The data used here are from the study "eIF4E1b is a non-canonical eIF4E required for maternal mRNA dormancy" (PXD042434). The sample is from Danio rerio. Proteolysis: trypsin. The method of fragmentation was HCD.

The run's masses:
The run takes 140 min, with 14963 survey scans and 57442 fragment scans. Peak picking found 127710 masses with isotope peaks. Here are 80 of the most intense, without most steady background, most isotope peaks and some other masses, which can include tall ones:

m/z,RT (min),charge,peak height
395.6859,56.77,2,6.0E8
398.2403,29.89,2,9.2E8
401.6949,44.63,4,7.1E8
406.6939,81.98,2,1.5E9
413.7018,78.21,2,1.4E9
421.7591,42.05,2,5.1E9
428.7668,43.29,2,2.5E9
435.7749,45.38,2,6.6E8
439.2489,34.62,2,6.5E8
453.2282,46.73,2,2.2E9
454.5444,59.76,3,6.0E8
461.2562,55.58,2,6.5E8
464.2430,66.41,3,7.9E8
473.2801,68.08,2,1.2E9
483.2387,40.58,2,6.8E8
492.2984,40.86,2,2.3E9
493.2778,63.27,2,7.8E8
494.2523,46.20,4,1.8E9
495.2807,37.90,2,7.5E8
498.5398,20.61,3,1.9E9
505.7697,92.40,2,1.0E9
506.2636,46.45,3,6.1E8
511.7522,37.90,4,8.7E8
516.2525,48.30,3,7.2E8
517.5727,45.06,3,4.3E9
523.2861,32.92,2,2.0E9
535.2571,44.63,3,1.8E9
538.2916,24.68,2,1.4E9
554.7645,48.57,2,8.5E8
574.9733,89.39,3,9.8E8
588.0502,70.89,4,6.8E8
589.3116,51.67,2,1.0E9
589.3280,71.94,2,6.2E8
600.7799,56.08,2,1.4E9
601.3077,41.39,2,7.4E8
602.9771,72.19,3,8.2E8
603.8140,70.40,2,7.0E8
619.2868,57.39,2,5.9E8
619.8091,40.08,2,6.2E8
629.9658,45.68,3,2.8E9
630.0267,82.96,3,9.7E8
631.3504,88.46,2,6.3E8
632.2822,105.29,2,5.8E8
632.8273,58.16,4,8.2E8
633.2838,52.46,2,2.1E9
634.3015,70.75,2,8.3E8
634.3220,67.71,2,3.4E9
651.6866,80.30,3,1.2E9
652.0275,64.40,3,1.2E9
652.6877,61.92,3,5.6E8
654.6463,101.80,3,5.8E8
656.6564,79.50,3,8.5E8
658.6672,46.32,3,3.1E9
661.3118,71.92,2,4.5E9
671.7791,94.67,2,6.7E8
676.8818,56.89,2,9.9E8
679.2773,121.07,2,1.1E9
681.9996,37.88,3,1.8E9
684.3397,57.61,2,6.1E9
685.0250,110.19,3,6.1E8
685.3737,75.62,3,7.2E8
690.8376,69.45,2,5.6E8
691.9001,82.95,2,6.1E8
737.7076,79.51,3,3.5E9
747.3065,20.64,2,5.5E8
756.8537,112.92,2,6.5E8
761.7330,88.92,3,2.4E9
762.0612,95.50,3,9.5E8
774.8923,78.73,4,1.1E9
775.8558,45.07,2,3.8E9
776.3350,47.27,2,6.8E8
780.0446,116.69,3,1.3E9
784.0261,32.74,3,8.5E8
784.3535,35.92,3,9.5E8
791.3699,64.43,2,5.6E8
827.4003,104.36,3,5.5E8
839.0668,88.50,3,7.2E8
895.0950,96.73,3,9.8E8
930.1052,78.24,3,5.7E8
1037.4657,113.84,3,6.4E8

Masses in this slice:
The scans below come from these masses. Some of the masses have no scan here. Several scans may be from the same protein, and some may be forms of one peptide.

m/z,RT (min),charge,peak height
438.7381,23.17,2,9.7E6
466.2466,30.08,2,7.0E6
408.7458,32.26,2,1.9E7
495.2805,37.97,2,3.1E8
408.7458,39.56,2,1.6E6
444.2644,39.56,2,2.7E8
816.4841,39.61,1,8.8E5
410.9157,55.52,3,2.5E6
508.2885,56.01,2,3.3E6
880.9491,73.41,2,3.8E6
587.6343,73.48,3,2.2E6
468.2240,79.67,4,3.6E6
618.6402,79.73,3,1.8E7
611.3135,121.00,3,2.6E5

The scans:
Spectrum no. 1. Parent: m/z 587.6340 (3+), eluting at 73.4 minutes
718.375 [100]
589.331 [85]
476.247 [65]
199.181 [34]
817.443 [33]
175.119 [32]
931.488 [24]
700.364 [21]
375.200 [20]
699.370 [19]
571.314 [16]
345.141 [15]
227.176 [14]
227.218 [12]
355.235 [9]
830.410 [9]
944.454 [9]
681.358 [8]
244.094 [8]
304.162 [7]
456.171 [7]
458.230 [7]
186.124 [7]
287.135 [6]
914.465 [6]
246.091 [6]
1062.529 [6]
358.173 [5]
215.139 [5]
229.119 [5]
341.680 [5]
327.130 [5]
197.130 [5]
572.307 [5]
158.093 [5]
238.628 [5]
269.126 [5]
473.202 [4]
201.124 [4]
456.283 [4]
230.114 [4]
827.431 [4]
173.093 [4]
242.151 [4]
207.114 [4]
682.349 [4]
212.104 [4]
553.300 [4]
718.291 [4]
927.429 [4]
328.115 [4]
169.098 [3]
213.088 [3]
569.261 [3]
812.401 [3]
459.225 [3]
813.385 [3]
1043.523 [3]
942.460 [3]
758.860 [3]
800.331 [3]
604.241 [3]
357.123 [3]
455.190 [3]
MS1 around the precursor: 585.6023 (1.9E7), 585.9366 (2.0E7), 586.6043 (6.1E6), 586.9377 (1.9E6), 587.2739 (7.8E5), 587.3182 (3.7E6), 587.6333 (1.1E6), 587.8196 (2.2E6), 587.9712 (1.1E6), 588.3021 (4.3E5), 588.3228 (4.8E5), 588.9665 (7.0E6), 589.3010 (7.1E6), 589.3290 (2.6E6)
Peak annotations: 718.375 is y6, 589.331 is y5, 476.247 is y4, 199.181 is a2, 817.443 is y7, 175.119 is y1, 931.488 is y8, 700.364 is y6-H2O, 375.200 is y3, 699.370 is b6, 571.314 is b5, 345.141 is internal-QTD, 227.176 is b2, 355.235 is b3, 830.410 is b7, 944.454 is b8, 681.358 is b6-H2O, 244.094 is internal-DQ, 304.162 is y2, 287.135 is y2-NH3, 914.465 is y8-NH3, 246.091 is internal-MN, 1062.529 is y9, 358.173 is y3-NH3, 215.139 is internal-LT, 229.119 is internal-VE, 327.130 is internal-QTD-H2O, 197.130 is internal-LT-H2O, 572.307 is y5-NH3, 158.093 is y1-NH3, 238.628 is y4++, 473.202 is internal-QTDQ, 201.124 is internal-VE-CO, 456.283 is b4, 230.114 is y4-NH3++, 173.093 is internal-TA, 242.151 is internal-LQ, 682.349 is b6-NH3, 553.300 is b5-H2O, 927.429 is b8-NH3, 812.401 is b7-H2O, 459.225 is y4-NH3, 813.385 is b7-NH3, 1043.523 is b9, 758.860 is y13-H2O++
Sequence: LLQTDQMNVELTAER
Conf.: near certain
From: Myosin-9 isoform X1 (myh9b, A0AC58J082)

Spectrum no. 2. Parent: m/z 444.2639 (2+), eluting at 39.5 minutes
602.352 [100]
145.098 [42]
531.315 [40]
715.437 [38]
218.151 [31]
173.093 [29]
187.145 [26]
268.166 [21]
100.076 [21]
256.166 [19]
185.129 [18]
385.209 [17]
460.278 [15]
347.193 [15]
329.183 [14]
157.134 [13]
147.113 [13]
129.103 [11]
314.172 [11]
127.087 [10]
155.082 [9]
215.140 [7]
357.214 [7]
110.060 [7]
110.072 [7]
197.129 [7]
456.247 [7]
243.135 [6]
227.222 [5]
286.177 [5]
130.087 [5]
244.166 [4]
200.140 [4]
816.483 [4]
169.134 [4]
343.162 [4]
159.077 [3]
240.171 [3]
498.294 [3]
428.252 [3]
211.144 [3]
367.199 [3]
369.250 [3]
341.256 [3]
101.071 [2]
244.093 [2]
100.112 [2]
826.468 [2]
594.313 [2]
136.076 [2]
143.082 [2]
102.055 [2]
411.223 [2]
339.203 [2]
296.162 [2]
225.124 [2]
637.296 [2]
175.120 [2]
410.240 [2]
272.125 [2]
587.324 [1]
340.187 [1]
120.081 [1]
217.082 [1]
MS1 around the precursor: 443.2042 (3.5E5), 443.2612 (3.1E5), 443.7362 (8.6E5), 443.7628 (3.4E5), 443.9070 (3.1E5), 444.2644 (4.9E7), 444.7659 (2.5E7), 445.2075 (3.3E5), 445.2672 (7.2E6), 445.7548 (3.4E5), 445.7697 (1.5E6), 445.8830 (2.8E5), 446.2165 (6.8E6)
Peak annotations: 602.352 is y6, 145.098 is a2, 531.315 is y5, 715.437 is y7, 218.151 is y2, 173.093 is b2, 187.145 is internal-TI-CO, 268.166 is b3-H2O, 256.166 is internal-IAA, 185.129 is internal-IA, 385.209 is internal-AALE, 460.278 is y4, 347.193 is y3, 329.183 is y3-H2O, 157.134 is internal-IA-CO, 147.113 is y1, 129.103 is y1-H2O, 314.172 is internal-ALE, 155.082 is b2-H2O, 215.140 is internal-TI, 357.214 is b4, 197.129 is internal-TI-H2O, 243.135 is internal-LE, 286.177 is b3, 130.087 is y1-NH3, 200.140 is y2-H2O, 816.483 is y8, 428.252 is b5, 369.250 is internal-IAAL, 143.082 is internal-AA, 102.055 is immonium E, 339.203 is b4-H2O, 296.162 is internal-ALE-H2O, 225.124 is internal-LE-H2O, 410.240 is b5-H2O
Sequence: ATIAALEAK
Conf.: near certain
From: Myosin-9 isoform X1 (myh9b, A0AC58J082)

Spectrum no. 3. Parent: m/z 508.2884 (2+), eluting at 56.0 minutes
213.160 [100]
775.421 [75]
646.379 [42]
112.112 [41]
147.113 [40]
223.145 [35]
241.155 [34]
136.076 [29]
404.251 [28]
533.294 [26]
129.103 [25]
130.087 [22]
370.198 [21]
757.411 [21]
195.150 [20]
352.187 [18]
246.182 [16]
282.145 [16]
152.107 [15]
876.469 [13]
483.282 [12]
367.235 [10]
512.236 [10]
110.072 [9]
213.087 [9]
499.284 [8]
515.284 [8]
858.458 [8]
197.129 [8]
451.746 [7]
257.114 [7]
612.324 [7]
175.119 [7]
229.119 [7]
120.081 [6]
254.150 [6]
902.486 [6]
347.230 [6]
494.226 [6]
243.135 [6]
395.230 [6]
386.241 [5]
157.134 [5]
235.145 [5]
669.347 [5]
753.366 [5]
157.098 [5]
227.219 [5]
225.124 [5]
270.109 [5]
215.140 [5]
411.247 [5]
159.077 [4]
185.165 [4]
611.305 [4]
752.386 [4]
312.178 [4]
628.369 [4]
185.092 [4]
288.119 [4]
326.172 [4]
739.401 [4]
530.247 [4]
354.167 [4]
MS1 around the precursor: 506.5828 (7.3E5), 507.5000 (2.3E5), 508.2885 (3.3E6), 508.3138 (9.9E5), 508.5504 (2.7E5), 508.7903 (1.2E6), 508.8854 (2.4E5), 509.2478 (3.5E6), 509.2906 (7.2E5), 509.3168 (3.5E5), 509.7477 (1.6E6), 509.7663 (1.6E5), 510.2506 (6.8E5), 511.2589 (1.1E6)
Peak annotations: 213.160 is a2, 775.421 is y7, 646.379 is y6, 112.112 is a1, 147.113 is y1, 223.145 is b2-H2O, 241.155 is b2, 404.251 is y4, 533.294 is y5, 129.103 is y1-H2O, 130.087 is y1-NH3, 370.198 is b3, 757.411 is y7-H2O, 352.187 is b3-H2O, 246.182 is y2, 876.469 is y8, 483.282 is b4, 499.284 is precursor-H2O++, 515.284 is y5-H2O, 858.458 is y8-H2O, 612.324 is b5, 347.230 is y3, 243.135 is internal-EL, 386.241 is y4-H2O, 669.347 is b6, 225.124 is internal-EL-H2O, 270.109 is internal-EGT-H2O, 215.140 is internal-EL-CO, 159.077 is internal-GT, 752.386 is b7-H2O, 628.369 is y6-H2O, 288.119 is internal-EGT
Sequence: [Delta:H(2)C(2)]-LTELEGTVK
Conf.: very likely
From: Myosin-9 isoform X1 (myh9b, A0AC58J082)

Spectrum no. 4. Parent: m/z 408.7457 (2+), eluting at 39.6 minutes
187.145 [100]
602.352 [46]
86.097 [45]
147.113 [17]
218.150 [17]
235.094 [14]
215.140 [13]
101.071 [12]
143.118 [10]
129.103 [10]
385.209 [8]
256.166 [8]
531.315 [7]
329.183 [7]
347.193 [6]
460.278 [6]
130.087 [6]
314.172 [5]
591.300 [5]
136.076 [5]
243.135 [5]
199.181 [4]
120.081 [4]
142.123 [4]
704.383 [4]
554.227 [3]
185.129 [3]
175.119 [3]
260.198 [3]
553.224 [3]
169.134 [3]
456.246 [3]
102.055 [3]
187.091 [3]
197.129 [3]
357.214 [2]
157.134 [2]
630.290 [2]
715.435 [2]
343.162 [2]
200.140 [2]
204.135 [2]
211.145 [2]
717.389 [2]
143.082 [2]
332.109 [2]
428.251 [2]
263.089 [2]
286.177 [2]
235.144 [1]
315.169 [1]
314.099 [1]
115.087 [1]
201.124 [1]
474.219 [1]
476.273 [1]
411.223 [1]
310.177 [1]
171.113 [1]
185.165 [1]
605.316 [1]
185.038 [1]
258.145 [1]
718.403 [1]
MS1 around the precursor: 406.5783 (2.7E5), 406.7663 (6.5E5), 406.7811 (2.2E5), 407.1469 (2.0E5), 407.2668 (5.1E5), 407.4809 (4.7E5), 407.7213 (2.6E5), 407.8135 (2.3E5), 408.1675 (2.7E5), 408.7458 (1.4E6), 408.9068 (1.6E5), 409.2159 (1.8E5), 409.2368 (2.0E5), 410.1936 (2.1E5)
Compared with scan 2, this peptide measures about 71.04 Da lighter. The two peak together, so the shorter may have broken off the longer in the ion source. Shared peaks include that scan's y1, y2, y3, y4, y5, y6 and y7. Shifted by that mass: that scan's b3 to 215.140 (b2 here), b4 to 286.177 (b3 here), b5 to 357.214 (b4 here).
Peak annotations: 187.145 is a2, 602.352 is y6, 86.097 is immonium L/I, 147.113 is y1, 218.150 is y2, 215.140 is b2, 129.103 is y1-H2O, 385.209 is internal-AALE, 256.166 is internal-IAA, 531.315 is y5, 329.183 is y3-H2O, 347.193 is y3, 460.278 is y4, 130.087 is y1-NH3, 314.172 is internal-ALE, 243.135 is internal-LE, 185.129 is internal-IA, 102.055 is immonium E, 197.129 is b2-H2O, 357.214 is b4, 157.134 is internal-IA-CO, 715.435 is y7, 200.140 is y2-H2O, 143.082 is internal-AA, 286.177 is b3, 115.087 is internal-AA-CO, 201.124 is y2-NH3
Sequence: TIAALEAK
Conf.: near certain
From: Myosin-9 isoform X1 (myh9b, A0AC58J082)

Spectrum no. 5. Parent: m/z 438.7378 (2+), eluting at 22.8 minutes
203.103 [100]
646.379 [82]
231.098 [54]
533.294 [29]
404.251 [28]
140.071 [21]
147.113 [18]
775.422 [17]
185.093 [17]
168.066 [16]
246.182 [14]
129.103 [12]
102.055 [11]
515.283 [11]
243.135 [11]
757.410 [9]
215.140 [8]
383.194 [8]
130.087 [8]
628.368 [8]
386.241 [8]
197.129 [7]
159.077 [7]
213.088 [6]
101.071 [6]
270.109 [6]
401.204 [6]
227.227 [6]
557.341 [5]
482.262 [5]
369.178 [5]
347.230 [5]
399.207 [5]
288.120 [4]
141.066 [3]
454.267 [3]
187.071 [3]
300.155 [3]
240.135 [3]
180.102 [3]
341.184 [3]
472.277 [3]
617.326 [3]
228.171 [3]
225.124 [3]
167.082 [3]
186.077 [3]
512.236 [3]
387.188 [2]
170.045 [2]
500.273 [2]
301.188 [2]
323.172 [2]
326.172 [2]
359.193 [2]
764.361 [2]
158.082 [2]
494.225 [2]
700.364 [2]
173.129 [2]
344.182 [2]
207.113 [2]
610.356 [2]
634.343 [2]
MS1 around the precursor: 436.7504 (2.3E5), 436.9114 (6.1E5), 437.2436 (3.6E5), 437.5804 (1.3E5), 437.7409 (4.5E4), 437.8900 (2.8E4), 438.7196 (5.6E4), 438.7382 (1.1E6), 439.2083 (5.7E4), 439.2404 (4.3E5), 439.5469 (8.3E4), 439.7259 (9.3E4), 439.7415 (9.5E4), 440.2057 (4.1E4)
Relative to scan 3, the neutral mass is about 139.10 Da lighter. The peaks in common include that scan's y1, y2, y3, y4, y5, y6 and y7. Moved by the same mass: that scan's b3 to 231.098 (b2 here), b4 to 344.182 (b3 here).
Peak annotations: 203.103 is a2, 646.379 is y6, 231.098 is b2, 533.294 is y5, 404.251 is y4, 147.113 is y1, 775.422 is y7, 246.182 is y2, 129.103 is y1-H2O, 102.055 is immonium E, 515.283 is y5-H2O, 243.135 is internal-EL, 757.410 is y7-H2O, 215.140 is internal-EL-CO, 130.087 is y1-NH3, 628.368 is y6-H2O, 386.241 is y4-H2O, 159.077 is internal-GT, 213.088 is b2-H2O, 270.109 is internal-EGT-H2O, 401.204 is internal-LEGT, 347.230 is y3, 288.120 is internal-EGT, 141.066 is internal-GT-H2O, 187.071 is internal-EG, 300.155 is internal-LEG, 228.171 is y2-H2O, 225.124 is internal-EL-H2O, 512.236 is b5-H2O, 387.188 is internal-EGTV, 326.172 is b3-H2O, 344.182 is b3
Sequence: TELEGTVK
Conf.: near certain
From: Myosin-9 isoform X1 (myh9b, A0AC58J082)

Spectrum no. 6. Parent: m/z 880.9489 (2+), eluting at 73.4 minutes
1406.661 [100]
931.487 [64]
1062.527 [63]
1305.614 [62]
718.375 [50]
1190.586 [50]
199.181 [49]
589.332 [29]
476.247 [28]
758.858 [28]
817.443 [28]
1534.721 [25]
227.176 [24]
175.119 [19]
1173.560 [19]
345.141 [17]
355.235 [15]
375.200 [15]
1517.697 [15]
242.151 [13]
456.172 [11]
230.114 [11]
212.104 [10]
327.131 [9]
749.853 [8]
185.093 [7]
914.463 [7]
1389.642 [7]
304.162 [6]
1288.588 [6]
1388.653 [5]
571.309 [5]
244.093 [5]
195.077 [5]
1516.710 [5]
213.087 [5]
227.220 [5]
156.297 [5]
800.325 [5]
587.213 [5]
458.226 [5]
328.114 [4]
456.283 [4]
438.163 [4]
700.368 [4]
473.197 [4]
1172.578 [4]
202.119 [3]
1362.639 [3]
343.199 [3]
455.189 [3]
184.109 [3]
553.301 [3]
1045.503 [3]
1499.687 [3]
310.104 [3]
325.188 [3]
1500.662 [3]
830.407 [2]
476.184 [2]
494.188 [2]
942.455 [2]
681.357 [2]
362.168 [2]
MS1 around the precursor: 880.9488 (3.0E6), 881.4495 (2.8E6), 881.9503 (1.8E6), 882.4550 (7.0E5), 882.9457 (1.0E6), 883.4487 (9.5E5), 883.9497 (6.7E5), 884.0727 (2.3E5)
The same neutral mass as scan 1, in a different charge state and at about the same time. Shared peaks include that scan's y2, y3, y4, y5, y6, y7, y8 and y9.
Peak annotations: 1406.661 is y12, 931.487 is y8, 1062.527 is y9, 1305.614 is y11, 718.375 is y6, 1190.586 is y10, 199.181 is a2, 589.332 is y5, 476.247 is y4, 758.858 is y13-H2O++, 817.443 is y7, 1534.721 is y13, 227.176 is b2, 175.119 is y1, 1173.560 is y10-NH3, 345.141 is internal-QTD, 355.235 is b3, 375.200 is y3, 1517.697 is y13-NH3, 242.151 is internal-LQ, 230.114 is internal-QT, 212.104 is internal-QT-H2O, 327.131 is internal-QTD-H2O, 914.463 is y8-NH3, 1389.642 is y12-NH3, 304.162 is y2, 1288.588 is y11-NH3, 1388.653 is y12-H2O, 571.309 is b5, 244.093 is internal-DQ, 1516.710 is y13-H2O, 458.226 is internal-LQTD, 456.283 is b4, 700.368 is y6-H2O, 473.197 is internal-QTDQ, 202.119 is internal-QT-CO, 343.199 is internal-LQT, 553.301 is b5-H2O, 1045.503 is y9-NH3, 325.188 is internal-LQT-H2O, 830.407 is b7, 476.184 is internal-TDQM, 681.357 is b6-H2O
Sequence: LLQTDQMNVELTAER
Conf.: near certain
From: Myosin-9 isoform X1 (myh9b, A0AC58J082)

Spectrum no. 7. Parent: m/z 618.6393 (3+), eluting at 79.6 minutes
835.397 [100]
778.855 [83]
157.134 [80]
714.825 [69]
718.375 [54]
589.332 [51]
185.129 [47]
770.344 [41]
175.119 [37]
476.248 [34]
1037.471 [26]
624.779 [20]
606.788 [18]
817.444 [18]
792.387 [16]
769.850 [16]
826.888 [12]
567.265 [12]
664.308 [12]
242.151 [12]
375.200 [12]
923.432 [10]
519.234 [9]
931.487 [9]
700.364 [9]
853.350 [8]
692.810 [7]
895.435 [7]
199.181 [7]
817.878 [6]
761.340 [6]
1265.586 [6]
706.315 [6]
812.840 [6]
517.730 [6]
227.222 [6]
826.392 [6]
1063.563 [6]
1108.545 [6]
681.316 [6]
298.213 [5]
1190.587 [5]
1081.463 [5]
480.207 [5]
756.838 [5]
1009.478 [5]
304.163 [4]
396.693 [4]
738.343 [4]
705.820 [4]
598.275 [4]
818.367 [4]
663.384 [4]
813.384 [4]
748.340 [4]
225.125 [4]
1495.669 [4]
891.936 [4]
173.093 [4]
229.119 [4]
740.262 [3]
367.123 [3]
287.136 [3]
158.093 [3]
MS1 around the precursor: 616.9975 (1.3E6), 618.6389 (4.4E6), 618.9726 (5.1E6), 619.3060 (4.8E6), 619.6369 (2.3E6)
Compared with scan 6, the neutral mass is about 93.01 Da heavier. The peaks in common include scan 6's y2, y3, y4, y5, y6, y7, y8 and y10. Shifted by that mass: that scan's b7 to 923.432 (b8 here).
Peak annotations: 835.397 is y14++, 778.855 is y13++, 157.134 is a2, 714.825 is y12++, 718.375 is y6, 589.332 is y5, 185.129 is b2, 770.344 is y13-NH3++, 175.119 is y1, 476.248 is y4, 1037.471 is b9, 817.444 is y7, 792.387 is b7, 769.850 is y13-H2O++, 826.888 is y14-NH3++, 664.308 is y11++, 242.151 is internal-LQ, 375.200 is y3, 923.432 is b8, 931.487 is y8, 700.364 is y6-H2O, 895.435 is a8, 1265.586 is b11, 706.315 is y12-NH3++, 826.392 is y14-H2O++, 298.213 is b3, 1190.587 is y10, 480.207 is internal-LQTD[Cation:Na], 1009.478 is a9, 304.163 is y2, 705.820 is y12-H2O++, 891.936 is y15++, 173.093 is internal-TA, 229.119 is internal-VE, 367.123 is internal-QTD[Cation:Na], 287.136 is y2-NH3, 158.093 is y1-NH3
Sequence: ALLQTDQMNVELTAER + a sodium ion in place of a proton (+21.982 Da) (site open)
Conf.: very likely
From: Myosin-9 isoform X1 (myh9b, A0AC58J082)

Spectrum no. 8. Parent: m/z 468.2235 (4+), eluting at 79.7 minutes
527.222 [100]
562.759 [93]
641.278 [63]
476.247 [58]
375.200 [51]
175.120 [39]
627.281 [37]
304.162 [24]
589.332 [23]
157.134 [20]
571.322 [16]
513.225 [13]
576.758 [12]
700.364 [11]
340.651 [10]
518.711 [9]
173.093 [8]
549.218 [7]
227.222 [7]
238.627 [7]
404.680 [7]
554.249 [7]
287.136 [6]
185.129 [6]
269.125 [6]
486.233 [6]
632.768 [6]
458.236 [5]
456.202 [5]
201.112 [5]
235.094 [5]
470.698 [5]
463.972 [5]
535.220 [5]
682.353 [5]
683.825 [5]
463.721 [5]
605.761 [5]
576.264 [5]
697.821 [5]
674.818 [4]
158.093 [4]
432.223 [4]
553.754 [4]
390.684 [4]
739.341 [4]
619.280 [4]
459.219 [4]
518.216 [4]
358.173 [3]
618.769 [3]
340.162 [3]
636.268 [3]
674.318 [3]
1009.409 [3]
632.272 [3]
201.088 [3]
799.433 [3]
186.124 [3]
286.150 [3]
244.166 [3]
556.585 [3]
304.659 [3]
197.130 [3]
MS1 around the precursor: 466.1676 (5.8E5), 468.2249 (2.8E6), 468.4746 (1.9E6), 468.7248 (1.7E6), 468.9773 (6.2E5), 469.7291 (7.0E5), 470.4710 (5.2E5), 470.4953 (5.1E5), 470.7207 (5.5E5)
Peak annotations: 476.247 is y4, 375.200 is y3, 175.120 is y1, 304.162 is y2, 589.332 is y5, 157.134 is a2, 571.322 is y5-H2O, 700.364 is y6-H2O, 238.627 is y4++, 287.136 is y2-NH3, 185.129 is b2, 458.236 is y4-H2O, 463.972 is precursor-NH3++++, 463.721 is precursor-H2O++++, 158.093 is y1-NH3, 459.219 is y4-NH3, 358.173 is y3-NH3, 799.433 is y7-H2O, 286.150 is y2-H2O
Sequence: ALLQTDQMNVELTAER with a calcium ion in place of two protons (+37.947 Da) (unlocalised)
Conf.: toss-up
From: Myosin-9 isoform X1 (myh9b, A0AC58J082), if the peptide is right

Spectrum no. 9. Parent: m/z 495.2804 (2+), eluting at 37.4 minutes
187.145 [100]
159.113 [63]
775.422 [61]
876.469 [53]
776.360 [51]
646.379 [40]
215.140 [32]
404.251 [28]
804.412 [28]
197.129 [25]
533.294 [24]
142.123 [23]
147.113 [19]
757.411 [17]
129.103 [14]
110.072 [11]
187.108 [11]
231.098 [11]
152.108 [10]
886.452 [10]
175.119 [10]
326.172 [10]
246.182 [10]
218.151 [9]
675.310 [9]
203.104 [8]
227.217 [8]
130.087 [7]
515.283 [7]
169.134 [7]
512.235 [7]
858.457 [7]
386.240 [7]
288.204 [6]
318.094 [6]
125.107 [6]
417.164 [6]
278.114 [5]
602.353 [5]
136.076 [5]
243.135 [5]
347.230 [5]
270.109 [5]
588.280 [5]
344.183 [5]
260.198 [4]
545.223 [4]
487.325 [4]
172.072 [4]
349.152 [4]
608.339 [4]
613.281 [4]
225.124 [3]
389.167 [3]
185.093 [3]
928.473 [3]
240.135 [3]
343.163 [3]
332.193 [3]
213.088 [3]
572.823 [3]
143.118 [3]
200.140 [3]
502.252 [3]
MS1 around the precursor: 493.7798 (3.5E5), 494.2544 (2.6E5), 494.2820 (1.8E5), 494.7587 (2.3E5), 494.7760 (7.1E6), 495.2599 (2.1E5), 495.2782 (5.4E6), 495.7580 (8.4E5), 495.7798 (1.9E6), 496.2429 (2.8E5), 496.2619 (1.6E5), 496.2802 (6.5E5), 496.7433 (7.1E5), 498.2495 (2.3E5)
Against scan 3, this peptide measures about 26.02 Da lighter. The peaks in common include that scan's y1, y2, y3, y4, y5, y6, y7 and y8. Moved by the same mass: that scan's b2 to 215.140, b3 to 344.183.
Peak annotations: 187.145 is a2, 775.422 is y7, 876.469 is y8, 646.379 is y6, 215.140 is b2, 404.251 is y4, 197.129 is b2-H2O, 533.294 is y5, 147.113 is y1, 757.411 is y7-H2O, 129.103 is y1-H2O, 231.098 is internal-TE, 326.172 is b3-H2O, 246.182 is y2, 203.104 is internal-TE-CO, 130.087 is y1-NH3, 515.283 is y5-H2O, 858.457 is y8-H2O, 386.240 is y4-H2O, 243.135 is internal-EL, 347.230 is y3, 344.183 is b3, 225.124 is internal-EL-H2O, 213.088 is internal-TE-H2O
Sequence: LTELEGTVK
Conf.: near certain
From: Myosin-9 isoform X1 (myh9b, A0AC58J082)

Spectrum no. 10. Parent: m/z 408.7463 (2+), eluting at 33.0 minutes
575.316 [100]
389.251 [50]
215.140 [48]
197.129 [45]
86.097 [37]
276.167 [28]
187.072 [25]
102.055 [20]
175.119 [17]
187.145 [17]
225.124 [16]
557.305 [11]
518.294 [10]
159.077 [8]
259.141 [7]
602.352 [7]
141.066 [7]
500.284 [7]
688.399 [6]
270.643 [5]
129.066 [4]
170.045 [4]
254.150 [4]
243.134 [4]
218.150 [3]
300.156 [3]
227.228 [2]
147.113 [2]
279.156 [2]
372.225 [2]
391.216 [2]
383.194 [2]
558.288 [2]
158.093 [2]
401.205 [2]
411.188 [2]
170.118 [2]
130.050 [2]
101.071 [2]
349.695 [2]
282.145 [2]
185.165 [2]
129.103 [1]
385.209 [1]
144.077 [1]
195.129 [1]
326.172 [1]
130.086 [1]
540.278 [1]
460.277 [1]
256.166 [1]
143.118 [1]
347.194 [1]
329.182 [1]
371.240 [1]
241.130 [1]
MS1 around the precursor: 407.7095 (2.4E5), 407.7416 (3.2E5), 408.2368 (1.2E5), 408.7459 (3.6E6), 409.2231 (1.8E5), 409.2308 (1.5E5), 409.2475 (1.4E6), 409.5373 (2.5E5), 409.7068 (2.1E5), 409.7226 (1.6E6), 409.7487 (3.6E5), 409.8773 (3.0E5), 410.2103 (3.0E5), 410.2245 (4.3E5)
Same precursor as scan 4, but 7 min earlier. The peaks in common include scan 4's b2, y1, y2, y3, y4 and y6.
Peak annotations: 215.140 is b2, 197.129 is b2-H2O, 86.097 is immonium L/I, 102.055 is immonium E, 187.145 is a2, 602.352 is y6, 218.150 is y2, 147.113 is y1, 129.103 is y1-H2O, 385.209 is internal-AALE, 130.086 is y1-NH3, 460.277 is y4, 256.166 is internal-IAA, 347.194 is y3, 329.182 is y3-H2O
Sequence: TIAALEAK
Conf.: near certain
From: Myosin-9 isoform X1 (myh9b, A0AC58J082)

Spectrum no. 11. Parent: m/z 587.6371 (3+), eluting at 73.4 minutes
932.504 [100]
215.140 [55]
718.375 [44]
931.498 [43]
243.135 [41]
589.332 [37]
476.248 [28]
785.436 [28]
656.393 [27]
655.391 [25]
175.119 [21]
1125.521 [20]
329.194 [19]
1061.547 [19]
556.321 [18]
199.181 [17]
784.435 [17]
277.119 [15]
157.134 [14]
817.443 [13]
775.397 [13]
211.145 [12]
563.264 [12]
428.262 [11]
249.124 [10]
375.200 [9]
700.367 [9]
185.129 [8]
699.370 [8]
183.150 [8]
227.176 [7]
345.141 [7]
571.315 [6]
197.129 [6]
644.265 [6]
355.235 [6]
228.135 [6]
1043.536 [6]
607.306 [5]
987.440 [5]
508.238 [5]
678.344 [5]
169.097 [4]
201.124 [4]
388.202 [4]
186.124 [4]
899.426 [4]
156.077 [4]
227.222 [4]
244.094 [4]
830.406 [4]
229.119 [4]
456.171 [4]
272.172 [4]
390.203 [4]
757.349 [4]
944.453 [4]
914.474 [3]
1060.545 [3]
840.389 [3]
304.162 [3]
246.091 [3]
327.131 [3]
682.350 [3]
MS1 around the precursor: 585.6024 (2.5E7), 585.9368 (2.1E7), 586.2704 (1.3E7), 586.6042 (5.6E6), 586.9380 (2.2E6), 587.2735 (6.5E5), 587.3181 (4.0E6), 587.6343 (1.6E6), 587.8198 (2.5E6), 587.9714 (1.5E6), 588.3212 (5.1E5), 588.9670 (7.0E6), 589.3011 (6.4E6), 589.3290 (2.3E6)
The same neutral mass as scan 6, in a different charge state and at about the same time. Shared peaks include that scan's b7, y1, y2, y3, y4, y5, y6 and y7.
Peak annotations: 718.375 is y6, 589.332 is y5, 476.248 is y4, 175.119 is y1, 199.181 is a2, 817.443 is y7, 375.200 is y3, 700.367 is y6-H2O, 699.370 is b6, 227.176 is b2, 345.141 is internal-QTD, 571.315 is b5, 355.235 is b3, 830.406 is b7, 944.453 is b8, 304.162 is y2, 327.131 is internal-QTD-H2O
Sequence: LLQTDQMNVELTAER
Conf.: near certain
From: Myosin-9 isoform X1 (myh9b, A0AC58J082)

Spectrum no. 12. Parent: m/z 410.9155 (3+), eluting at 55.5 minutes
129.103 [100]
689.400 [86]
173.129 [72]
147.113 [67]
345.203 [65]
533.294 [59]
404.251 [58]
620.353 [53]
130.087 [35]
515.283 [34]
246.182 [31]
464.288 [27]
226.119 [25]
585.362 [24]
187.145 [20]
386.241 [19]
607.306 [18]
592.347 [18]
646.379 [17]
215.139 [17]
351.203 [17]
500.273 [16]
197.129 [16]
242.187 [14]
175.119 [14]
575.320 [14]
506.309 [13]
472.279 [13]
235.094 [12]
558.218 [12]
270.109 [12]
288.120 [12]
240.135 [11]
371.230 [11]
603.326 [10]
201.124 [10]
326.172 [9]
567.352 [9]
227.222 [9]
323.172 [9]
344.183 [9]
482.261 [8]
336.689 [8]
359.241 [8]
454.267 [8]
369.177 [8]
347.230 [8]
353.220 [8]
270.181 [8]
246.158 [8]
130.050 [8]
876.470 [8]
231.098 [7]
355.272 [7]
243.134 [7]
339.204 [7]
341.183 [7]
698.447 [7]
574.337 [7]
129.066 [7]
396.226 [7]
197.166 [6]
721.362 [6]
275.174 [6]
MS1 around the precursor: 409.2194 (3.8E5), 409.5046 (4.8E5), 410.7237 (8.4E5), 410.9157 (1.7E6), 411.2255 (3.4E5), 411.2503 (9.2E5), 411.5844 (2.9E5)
Against scan 9, this peptide measures about 241.18 Da heavier. The peaks in common include that scan's y1, y2, y3, y4, y5, y6 and y8. Shifted by that mass: scan 9's b3 to 585.362 (b5 here).
Peak annotations: 129.103 is y1-H2O, 147.113 is y1, 533.294 is y5, 404.251 is y4, 130.087 is y1-NH3, 515.283 is y5-H2O, 246.182 is y2, 585.362 is b5, 386.241 is y4-H2O, 646.379 is y6, 242.187 is b2, 472.279 is internal-KLTE, 270.109 is internal-EGT-H2O, 288.120 is internal-EGT, 326.172 is internal-LTE-H2O, 567.352 is b5-H2O, 344.183 is internal-LTE, 347.230 is y3, 876.470 is y8, 355.272 is b3, 698.447 is b6
Sequence: LKLTELEGTVK
Conf.: near certain
From: Myosin-9 isoform X1 (myh9b, A0AC58J082)
Looks chimeric with: SLNFIAR/2 at m/z 410.74, with 175.119 is y1, 201.124 is b2, 246.158 is y2, 359.241 is y3, 506.309 is y4, 575.320 is b5, 620.353 is y5

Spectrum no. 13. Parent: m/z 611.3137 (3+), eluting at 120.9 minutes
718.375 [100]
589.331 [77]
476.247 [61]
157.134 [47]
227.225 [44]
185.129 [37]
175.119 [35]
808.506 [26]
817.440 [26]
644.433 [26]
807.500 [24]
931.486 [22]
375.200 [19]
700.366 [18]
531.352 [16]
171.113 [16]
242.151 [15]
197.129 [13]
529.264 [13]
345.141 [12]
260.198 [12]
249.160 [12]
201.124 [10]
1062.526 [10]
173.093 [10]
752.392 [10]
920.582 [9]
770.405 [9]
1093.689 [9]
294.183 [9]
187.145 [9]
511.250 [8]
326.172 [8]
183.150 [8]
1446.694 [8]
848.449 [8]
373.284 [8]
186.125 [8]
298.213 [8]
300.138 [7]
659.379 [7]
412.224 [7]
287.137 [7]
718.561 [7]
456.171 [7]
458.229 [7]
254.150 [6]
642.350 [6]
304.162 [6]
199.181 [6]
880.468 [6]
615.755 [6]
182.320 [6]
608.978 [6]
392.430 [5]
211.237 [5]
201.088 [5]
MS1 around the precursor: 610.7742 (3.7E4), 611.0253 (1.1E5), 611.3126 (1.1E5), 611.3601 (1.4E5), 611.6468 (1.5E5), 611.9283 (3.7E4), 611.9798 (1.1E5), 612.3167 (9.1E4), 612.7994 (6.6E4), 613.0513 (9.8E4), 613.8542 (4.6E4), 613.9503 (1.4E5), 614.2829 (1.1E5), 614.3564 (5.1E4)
Compared with scan 7, this peptide measures about 21.98 Da lighter. The peaks in common include scan 7's y1, y2, y3, y4, y5, y6, y7 and y8. Shifted by that mass: that scan's b7 to 770.405.
Peak annotations: 718.375 is y6, 589.331 is y5, 476.247 is y4, 157.134 is a2, 185.129 is b2, 175.119 is y1, 817.440 is y7, 931.486 is y8, 375.200 is y3, 700.366 is y6-H2O, 242.151 is internal-LQ, 345.141 is internal-QTD, 1062.526 is y9, 173.093 is internal-TA, 752.392 is b7-H2O, 770.405 is b7, 298.213 is b3, 287.137 is y2-NH3, 458.229 is internal-LQTD, 642.350 is b6, 304.162 is y2, 201.088 is internal-AE
Sequence: ALLQTDQMNVELTAER
Conf.: near certain
From: Myosin-9 isoform X1 (myh9b, A0AC58J082)
Looks chimeric with: VAEQTPLTALYIASLIK/3 at m/z 611.02, with 171.113 is b2, 260.198 is y2, 373.284 is y3, 529.264 is b5, 531.352 is y5, 644.433 is y6, 807.500 is y7, 920.582 is y8

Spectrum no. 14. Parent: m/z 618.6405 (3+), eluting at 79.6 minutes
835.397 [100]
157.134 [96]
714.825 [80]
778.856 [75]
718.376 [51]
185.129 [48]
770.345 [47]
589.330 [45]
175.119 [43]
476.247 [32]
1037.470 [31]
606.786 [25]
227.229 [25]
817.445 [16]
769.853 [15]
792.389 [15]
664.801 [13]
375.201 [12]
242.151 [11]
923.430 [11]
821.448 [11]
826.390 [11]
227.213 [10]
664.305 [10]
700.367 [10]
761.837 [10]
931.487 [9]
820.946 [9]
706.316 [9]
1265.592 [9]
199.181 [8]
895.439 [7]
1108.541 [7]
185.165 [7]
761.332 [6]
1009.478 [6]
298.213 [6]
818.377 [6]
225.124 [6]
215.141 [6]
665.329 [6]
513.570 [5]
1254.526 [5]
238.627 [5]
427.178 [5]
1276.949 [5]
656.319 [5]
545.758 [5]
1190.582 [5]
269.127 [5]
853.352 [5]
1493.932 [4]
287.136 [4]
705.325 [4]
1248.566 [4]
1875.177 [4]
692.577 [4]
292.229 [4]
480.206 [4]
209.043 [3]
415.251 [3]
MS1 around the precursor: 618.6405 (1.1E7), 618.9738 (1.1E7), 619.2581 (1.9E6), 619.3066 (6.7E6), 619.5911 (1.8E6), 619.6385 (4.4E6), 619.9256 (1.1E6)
Same precursor as scan 7 and at about the same time. The peaks in common include scan 7's y6, y7, y8, y10, y11++, y12++, y13++ and y14++.
Peak annotations: 835.397 is y14++, 157.134 is a2, 714.825 is y12++, 778.856 is y13++, 718.376 is y6, 185.129 is b2, 770.345 is y13-NH3++, 589.330 is y5, 175.119 is y1, 476.247 is y4, 1037.470 is b9, 817.445 is y7, 769.853 is y13-H2O++, 792.389 is b7, 664.801 is y11++ isotope, 375.201 is y3, 242.151 is internal-LQ, 923.430 is b8, 826.390 is y14-H2O++, 664.305 is y11++, 700.367 is y6-H2O, 931.487 is y8, 706.316 is y12-NH3++, 1265.592 is b11, 895.439 is a8, 1009.478 is a9, 298.213 is b3, 215.141 is internal-LT, 238.627 is y4++, 1190.582 is y10, 287.136 is y2-NH3, 1248.566 is b11-NH3, 480.206 is internal-LQTD[Cation:Na]
Sequence: ALLQTDQMNVELTAER, carrying a sodium ion in place of a proton (+21.982 Da) at an undetermined site
Conf.: very likely
From: Myosin-9 isoform X1 (myh9b, A0AC58J082)

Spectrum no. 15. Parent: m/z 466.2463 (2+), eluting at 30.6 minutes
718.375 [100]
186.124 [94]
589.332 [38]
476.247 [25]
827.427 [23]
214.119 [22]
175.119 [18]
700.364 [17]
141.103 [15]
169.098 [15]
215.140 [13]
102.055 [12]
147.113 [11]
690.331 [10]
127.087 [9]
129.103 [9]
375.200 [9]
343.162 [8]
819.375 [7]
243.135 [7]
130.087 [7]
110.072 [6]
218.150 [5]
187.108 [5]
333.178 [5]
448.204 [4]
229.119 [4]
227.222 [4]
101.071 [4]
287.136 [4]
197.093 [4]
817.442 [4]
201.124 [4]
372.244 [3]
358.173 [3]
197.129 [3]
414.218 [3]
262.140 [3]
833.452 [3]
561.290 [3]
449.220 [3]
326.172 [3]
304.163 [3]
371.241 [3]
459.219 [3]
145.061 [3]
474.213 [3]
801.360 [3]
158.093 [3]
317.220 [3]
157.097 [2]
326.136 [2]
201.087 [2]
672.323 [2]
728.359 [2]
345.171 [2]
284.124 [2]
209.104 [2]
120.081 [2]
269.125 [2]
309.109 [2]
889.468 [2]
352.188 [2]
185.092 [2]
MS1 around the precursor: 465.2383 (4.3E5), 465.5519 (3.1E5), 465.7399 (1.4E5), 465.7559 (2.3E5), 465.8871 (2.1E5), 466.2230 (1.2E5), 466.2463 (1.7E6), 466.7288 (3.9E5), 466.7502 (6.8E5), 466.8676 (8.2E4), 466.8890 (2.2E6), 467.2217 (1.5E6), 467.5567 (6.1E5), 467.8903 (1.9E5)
Against scan 1, the neutral mass is about 829.40 Da lighter. Shared peaks include scan 1's y1, y2, y3, y4, y5, y6 and y7. Shifted by that mass: scan 1's b9 to 214.119 (b2 here).
Peak annotations: 718.375 is y6, 186.124 is a2, 589.332 is y5, 476.247 is y4, 214.119 is b2, 175.119 is y1, 700.364 is y6-H2O, 215.140 is internal-LT, 102.055 is immonium E, 375.200 is y3, 343.162 is b3, 243.135 is internal-EL, 229.119 is internal-VE, 287.136 is y2-NH3, 197.093 is b2-NH3, 817.442 is y7, 201.124 is internal-VE-CO, 358.173 is y3-NH3, 197.129 is internal-LT-H2O, 304.163 is y2, 459.219 is y4-NH3, 158.093 is y1-NH3, 326.136 is b3-NH3, 201.087 is internal-AE
Sequence: NVELTAER
Conf.: near certain
From: Myosin-9 isoform X1 (myh9b, A0AC58J082)

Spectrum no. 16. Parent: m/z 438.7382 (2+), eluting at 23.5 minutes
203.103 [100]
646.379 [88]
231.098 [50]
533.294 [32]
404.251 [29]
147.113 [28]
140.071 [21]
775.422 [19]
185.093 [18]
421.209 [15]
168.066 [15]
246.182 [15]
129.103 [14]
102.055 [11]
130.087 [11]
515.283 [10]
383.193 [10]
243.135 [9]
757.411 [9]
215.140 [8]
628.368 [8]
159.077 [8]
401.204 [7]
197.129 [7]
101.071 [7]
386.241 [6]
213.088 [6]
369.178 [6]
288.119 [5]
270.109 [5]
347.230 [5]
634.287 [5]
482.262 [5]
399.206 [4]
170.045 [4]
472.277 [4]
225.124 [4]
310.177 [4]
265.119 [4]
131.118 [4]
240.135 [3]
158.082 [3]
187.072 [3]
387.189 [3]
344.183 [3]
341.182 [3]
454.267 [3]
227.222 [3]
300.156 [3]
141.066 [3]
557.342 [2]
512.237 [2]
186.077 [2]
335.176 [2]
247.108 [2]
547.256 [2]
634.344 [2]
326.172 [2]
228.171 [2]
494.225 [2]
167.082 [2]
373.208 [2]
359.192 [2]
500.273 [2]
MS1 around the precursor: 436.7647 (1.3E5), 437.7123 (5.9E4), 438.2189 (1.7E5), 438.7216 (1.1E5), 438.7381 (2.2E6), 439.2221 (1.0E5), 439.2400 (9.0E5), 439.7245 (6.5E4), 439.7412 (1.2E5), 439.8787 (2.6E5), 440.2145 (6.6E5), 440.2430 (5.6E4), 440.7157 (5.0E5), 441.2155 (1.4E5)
The same precursor as scan 5. The peaks in common include that scan's b3, y1, y2, y3, y4, y5, y6 and y7.
Peak annotations: 203.103 is a2, 646.379 is y6, 231.098 is b2, 533.294 is y5, 404.251 is y4, 147.113 is y1, 775.422 is y7, 246.182 is y2, 129.103 is y1-H2O, 102.055 is immonium E, 130.087 is y1-NH3, 515.283 is y5-H2O, 243.135 is internal-EL, 757.411 is y7-H2O, 215.140 is internal-EL-CO, 628.368 is y6-H2O, 159.077 is internal-GT, 401.204 is internal-LEGT, 386.241 is y4-H2O, 213.088 is b2-H2O, 288.119 is internal-EGT, 270.109 is internal-EGT-H2O, 347.230 is y3, 225.124 is internal-EL-H2O, 187.072 is internal-EG, 387.189 is internal-EGTV, 344.183 is b3, 300.156 is internal-LEG, 141.066 is internal-GT-H2O, 512.237 is b5-H2O, 326.172 is b3-H2O, 228.171 is y2-H2O
Sequence: TELEGTVK
Conf.: near certain
From: Myosin-9 isoform X1 (myh9b, A0AC58J082)

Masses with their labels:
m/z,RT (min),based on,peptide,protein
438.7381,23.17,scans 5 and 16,TELEGTVK,myh9b
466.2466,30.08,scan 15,NVELTAER,myh9b
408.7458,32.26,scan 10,TIAALEAK,myh9b
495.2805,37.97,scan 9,LTELEGTVK,myh9b
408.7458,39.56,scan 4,TIAALEAK,myh9b
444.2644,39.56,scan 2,ATIAALEAK,myh9b
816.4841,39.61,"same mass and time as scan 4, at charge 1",TIAALEAK,myh9b
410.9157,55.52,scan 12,LKLTELEGTVK,myh9b
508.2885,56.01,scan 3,[Delta:H(2)C(2)]-LTELEGTVK,myh9b
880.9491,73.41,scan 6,LLQTDQMNVELTAER,myh9b
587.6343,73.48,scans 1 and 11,LLQTDQMNVELTAER,myh9b
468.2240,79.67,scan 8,"ALLQTDQMNVELTAER and a calcium ion in place of two protons (+37.947 Da), position not fixed by the fragments (only a guess)","myh9b, if the peptide is right"
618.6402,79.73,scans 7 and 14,ALLQTDQMNVELTAER + a sodium ion in place of a proton (+21.982 Da) (site open),myh9b
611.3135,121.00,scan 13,ALLQTDQMNVELTAER,myh9b

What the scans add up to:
- Scans 1, 2, 3, 4, 5, 6, 7, 9, 10, 11, 12, 13, 14, 15 and 16: 8 peptides of Myosin-9 isoform X1 (myh9b, A0AC58J082). These scans cover residues 1758-1773, 1795-1805 and 1810-1818 of its 1960 residues. Scan 8 may belong here too.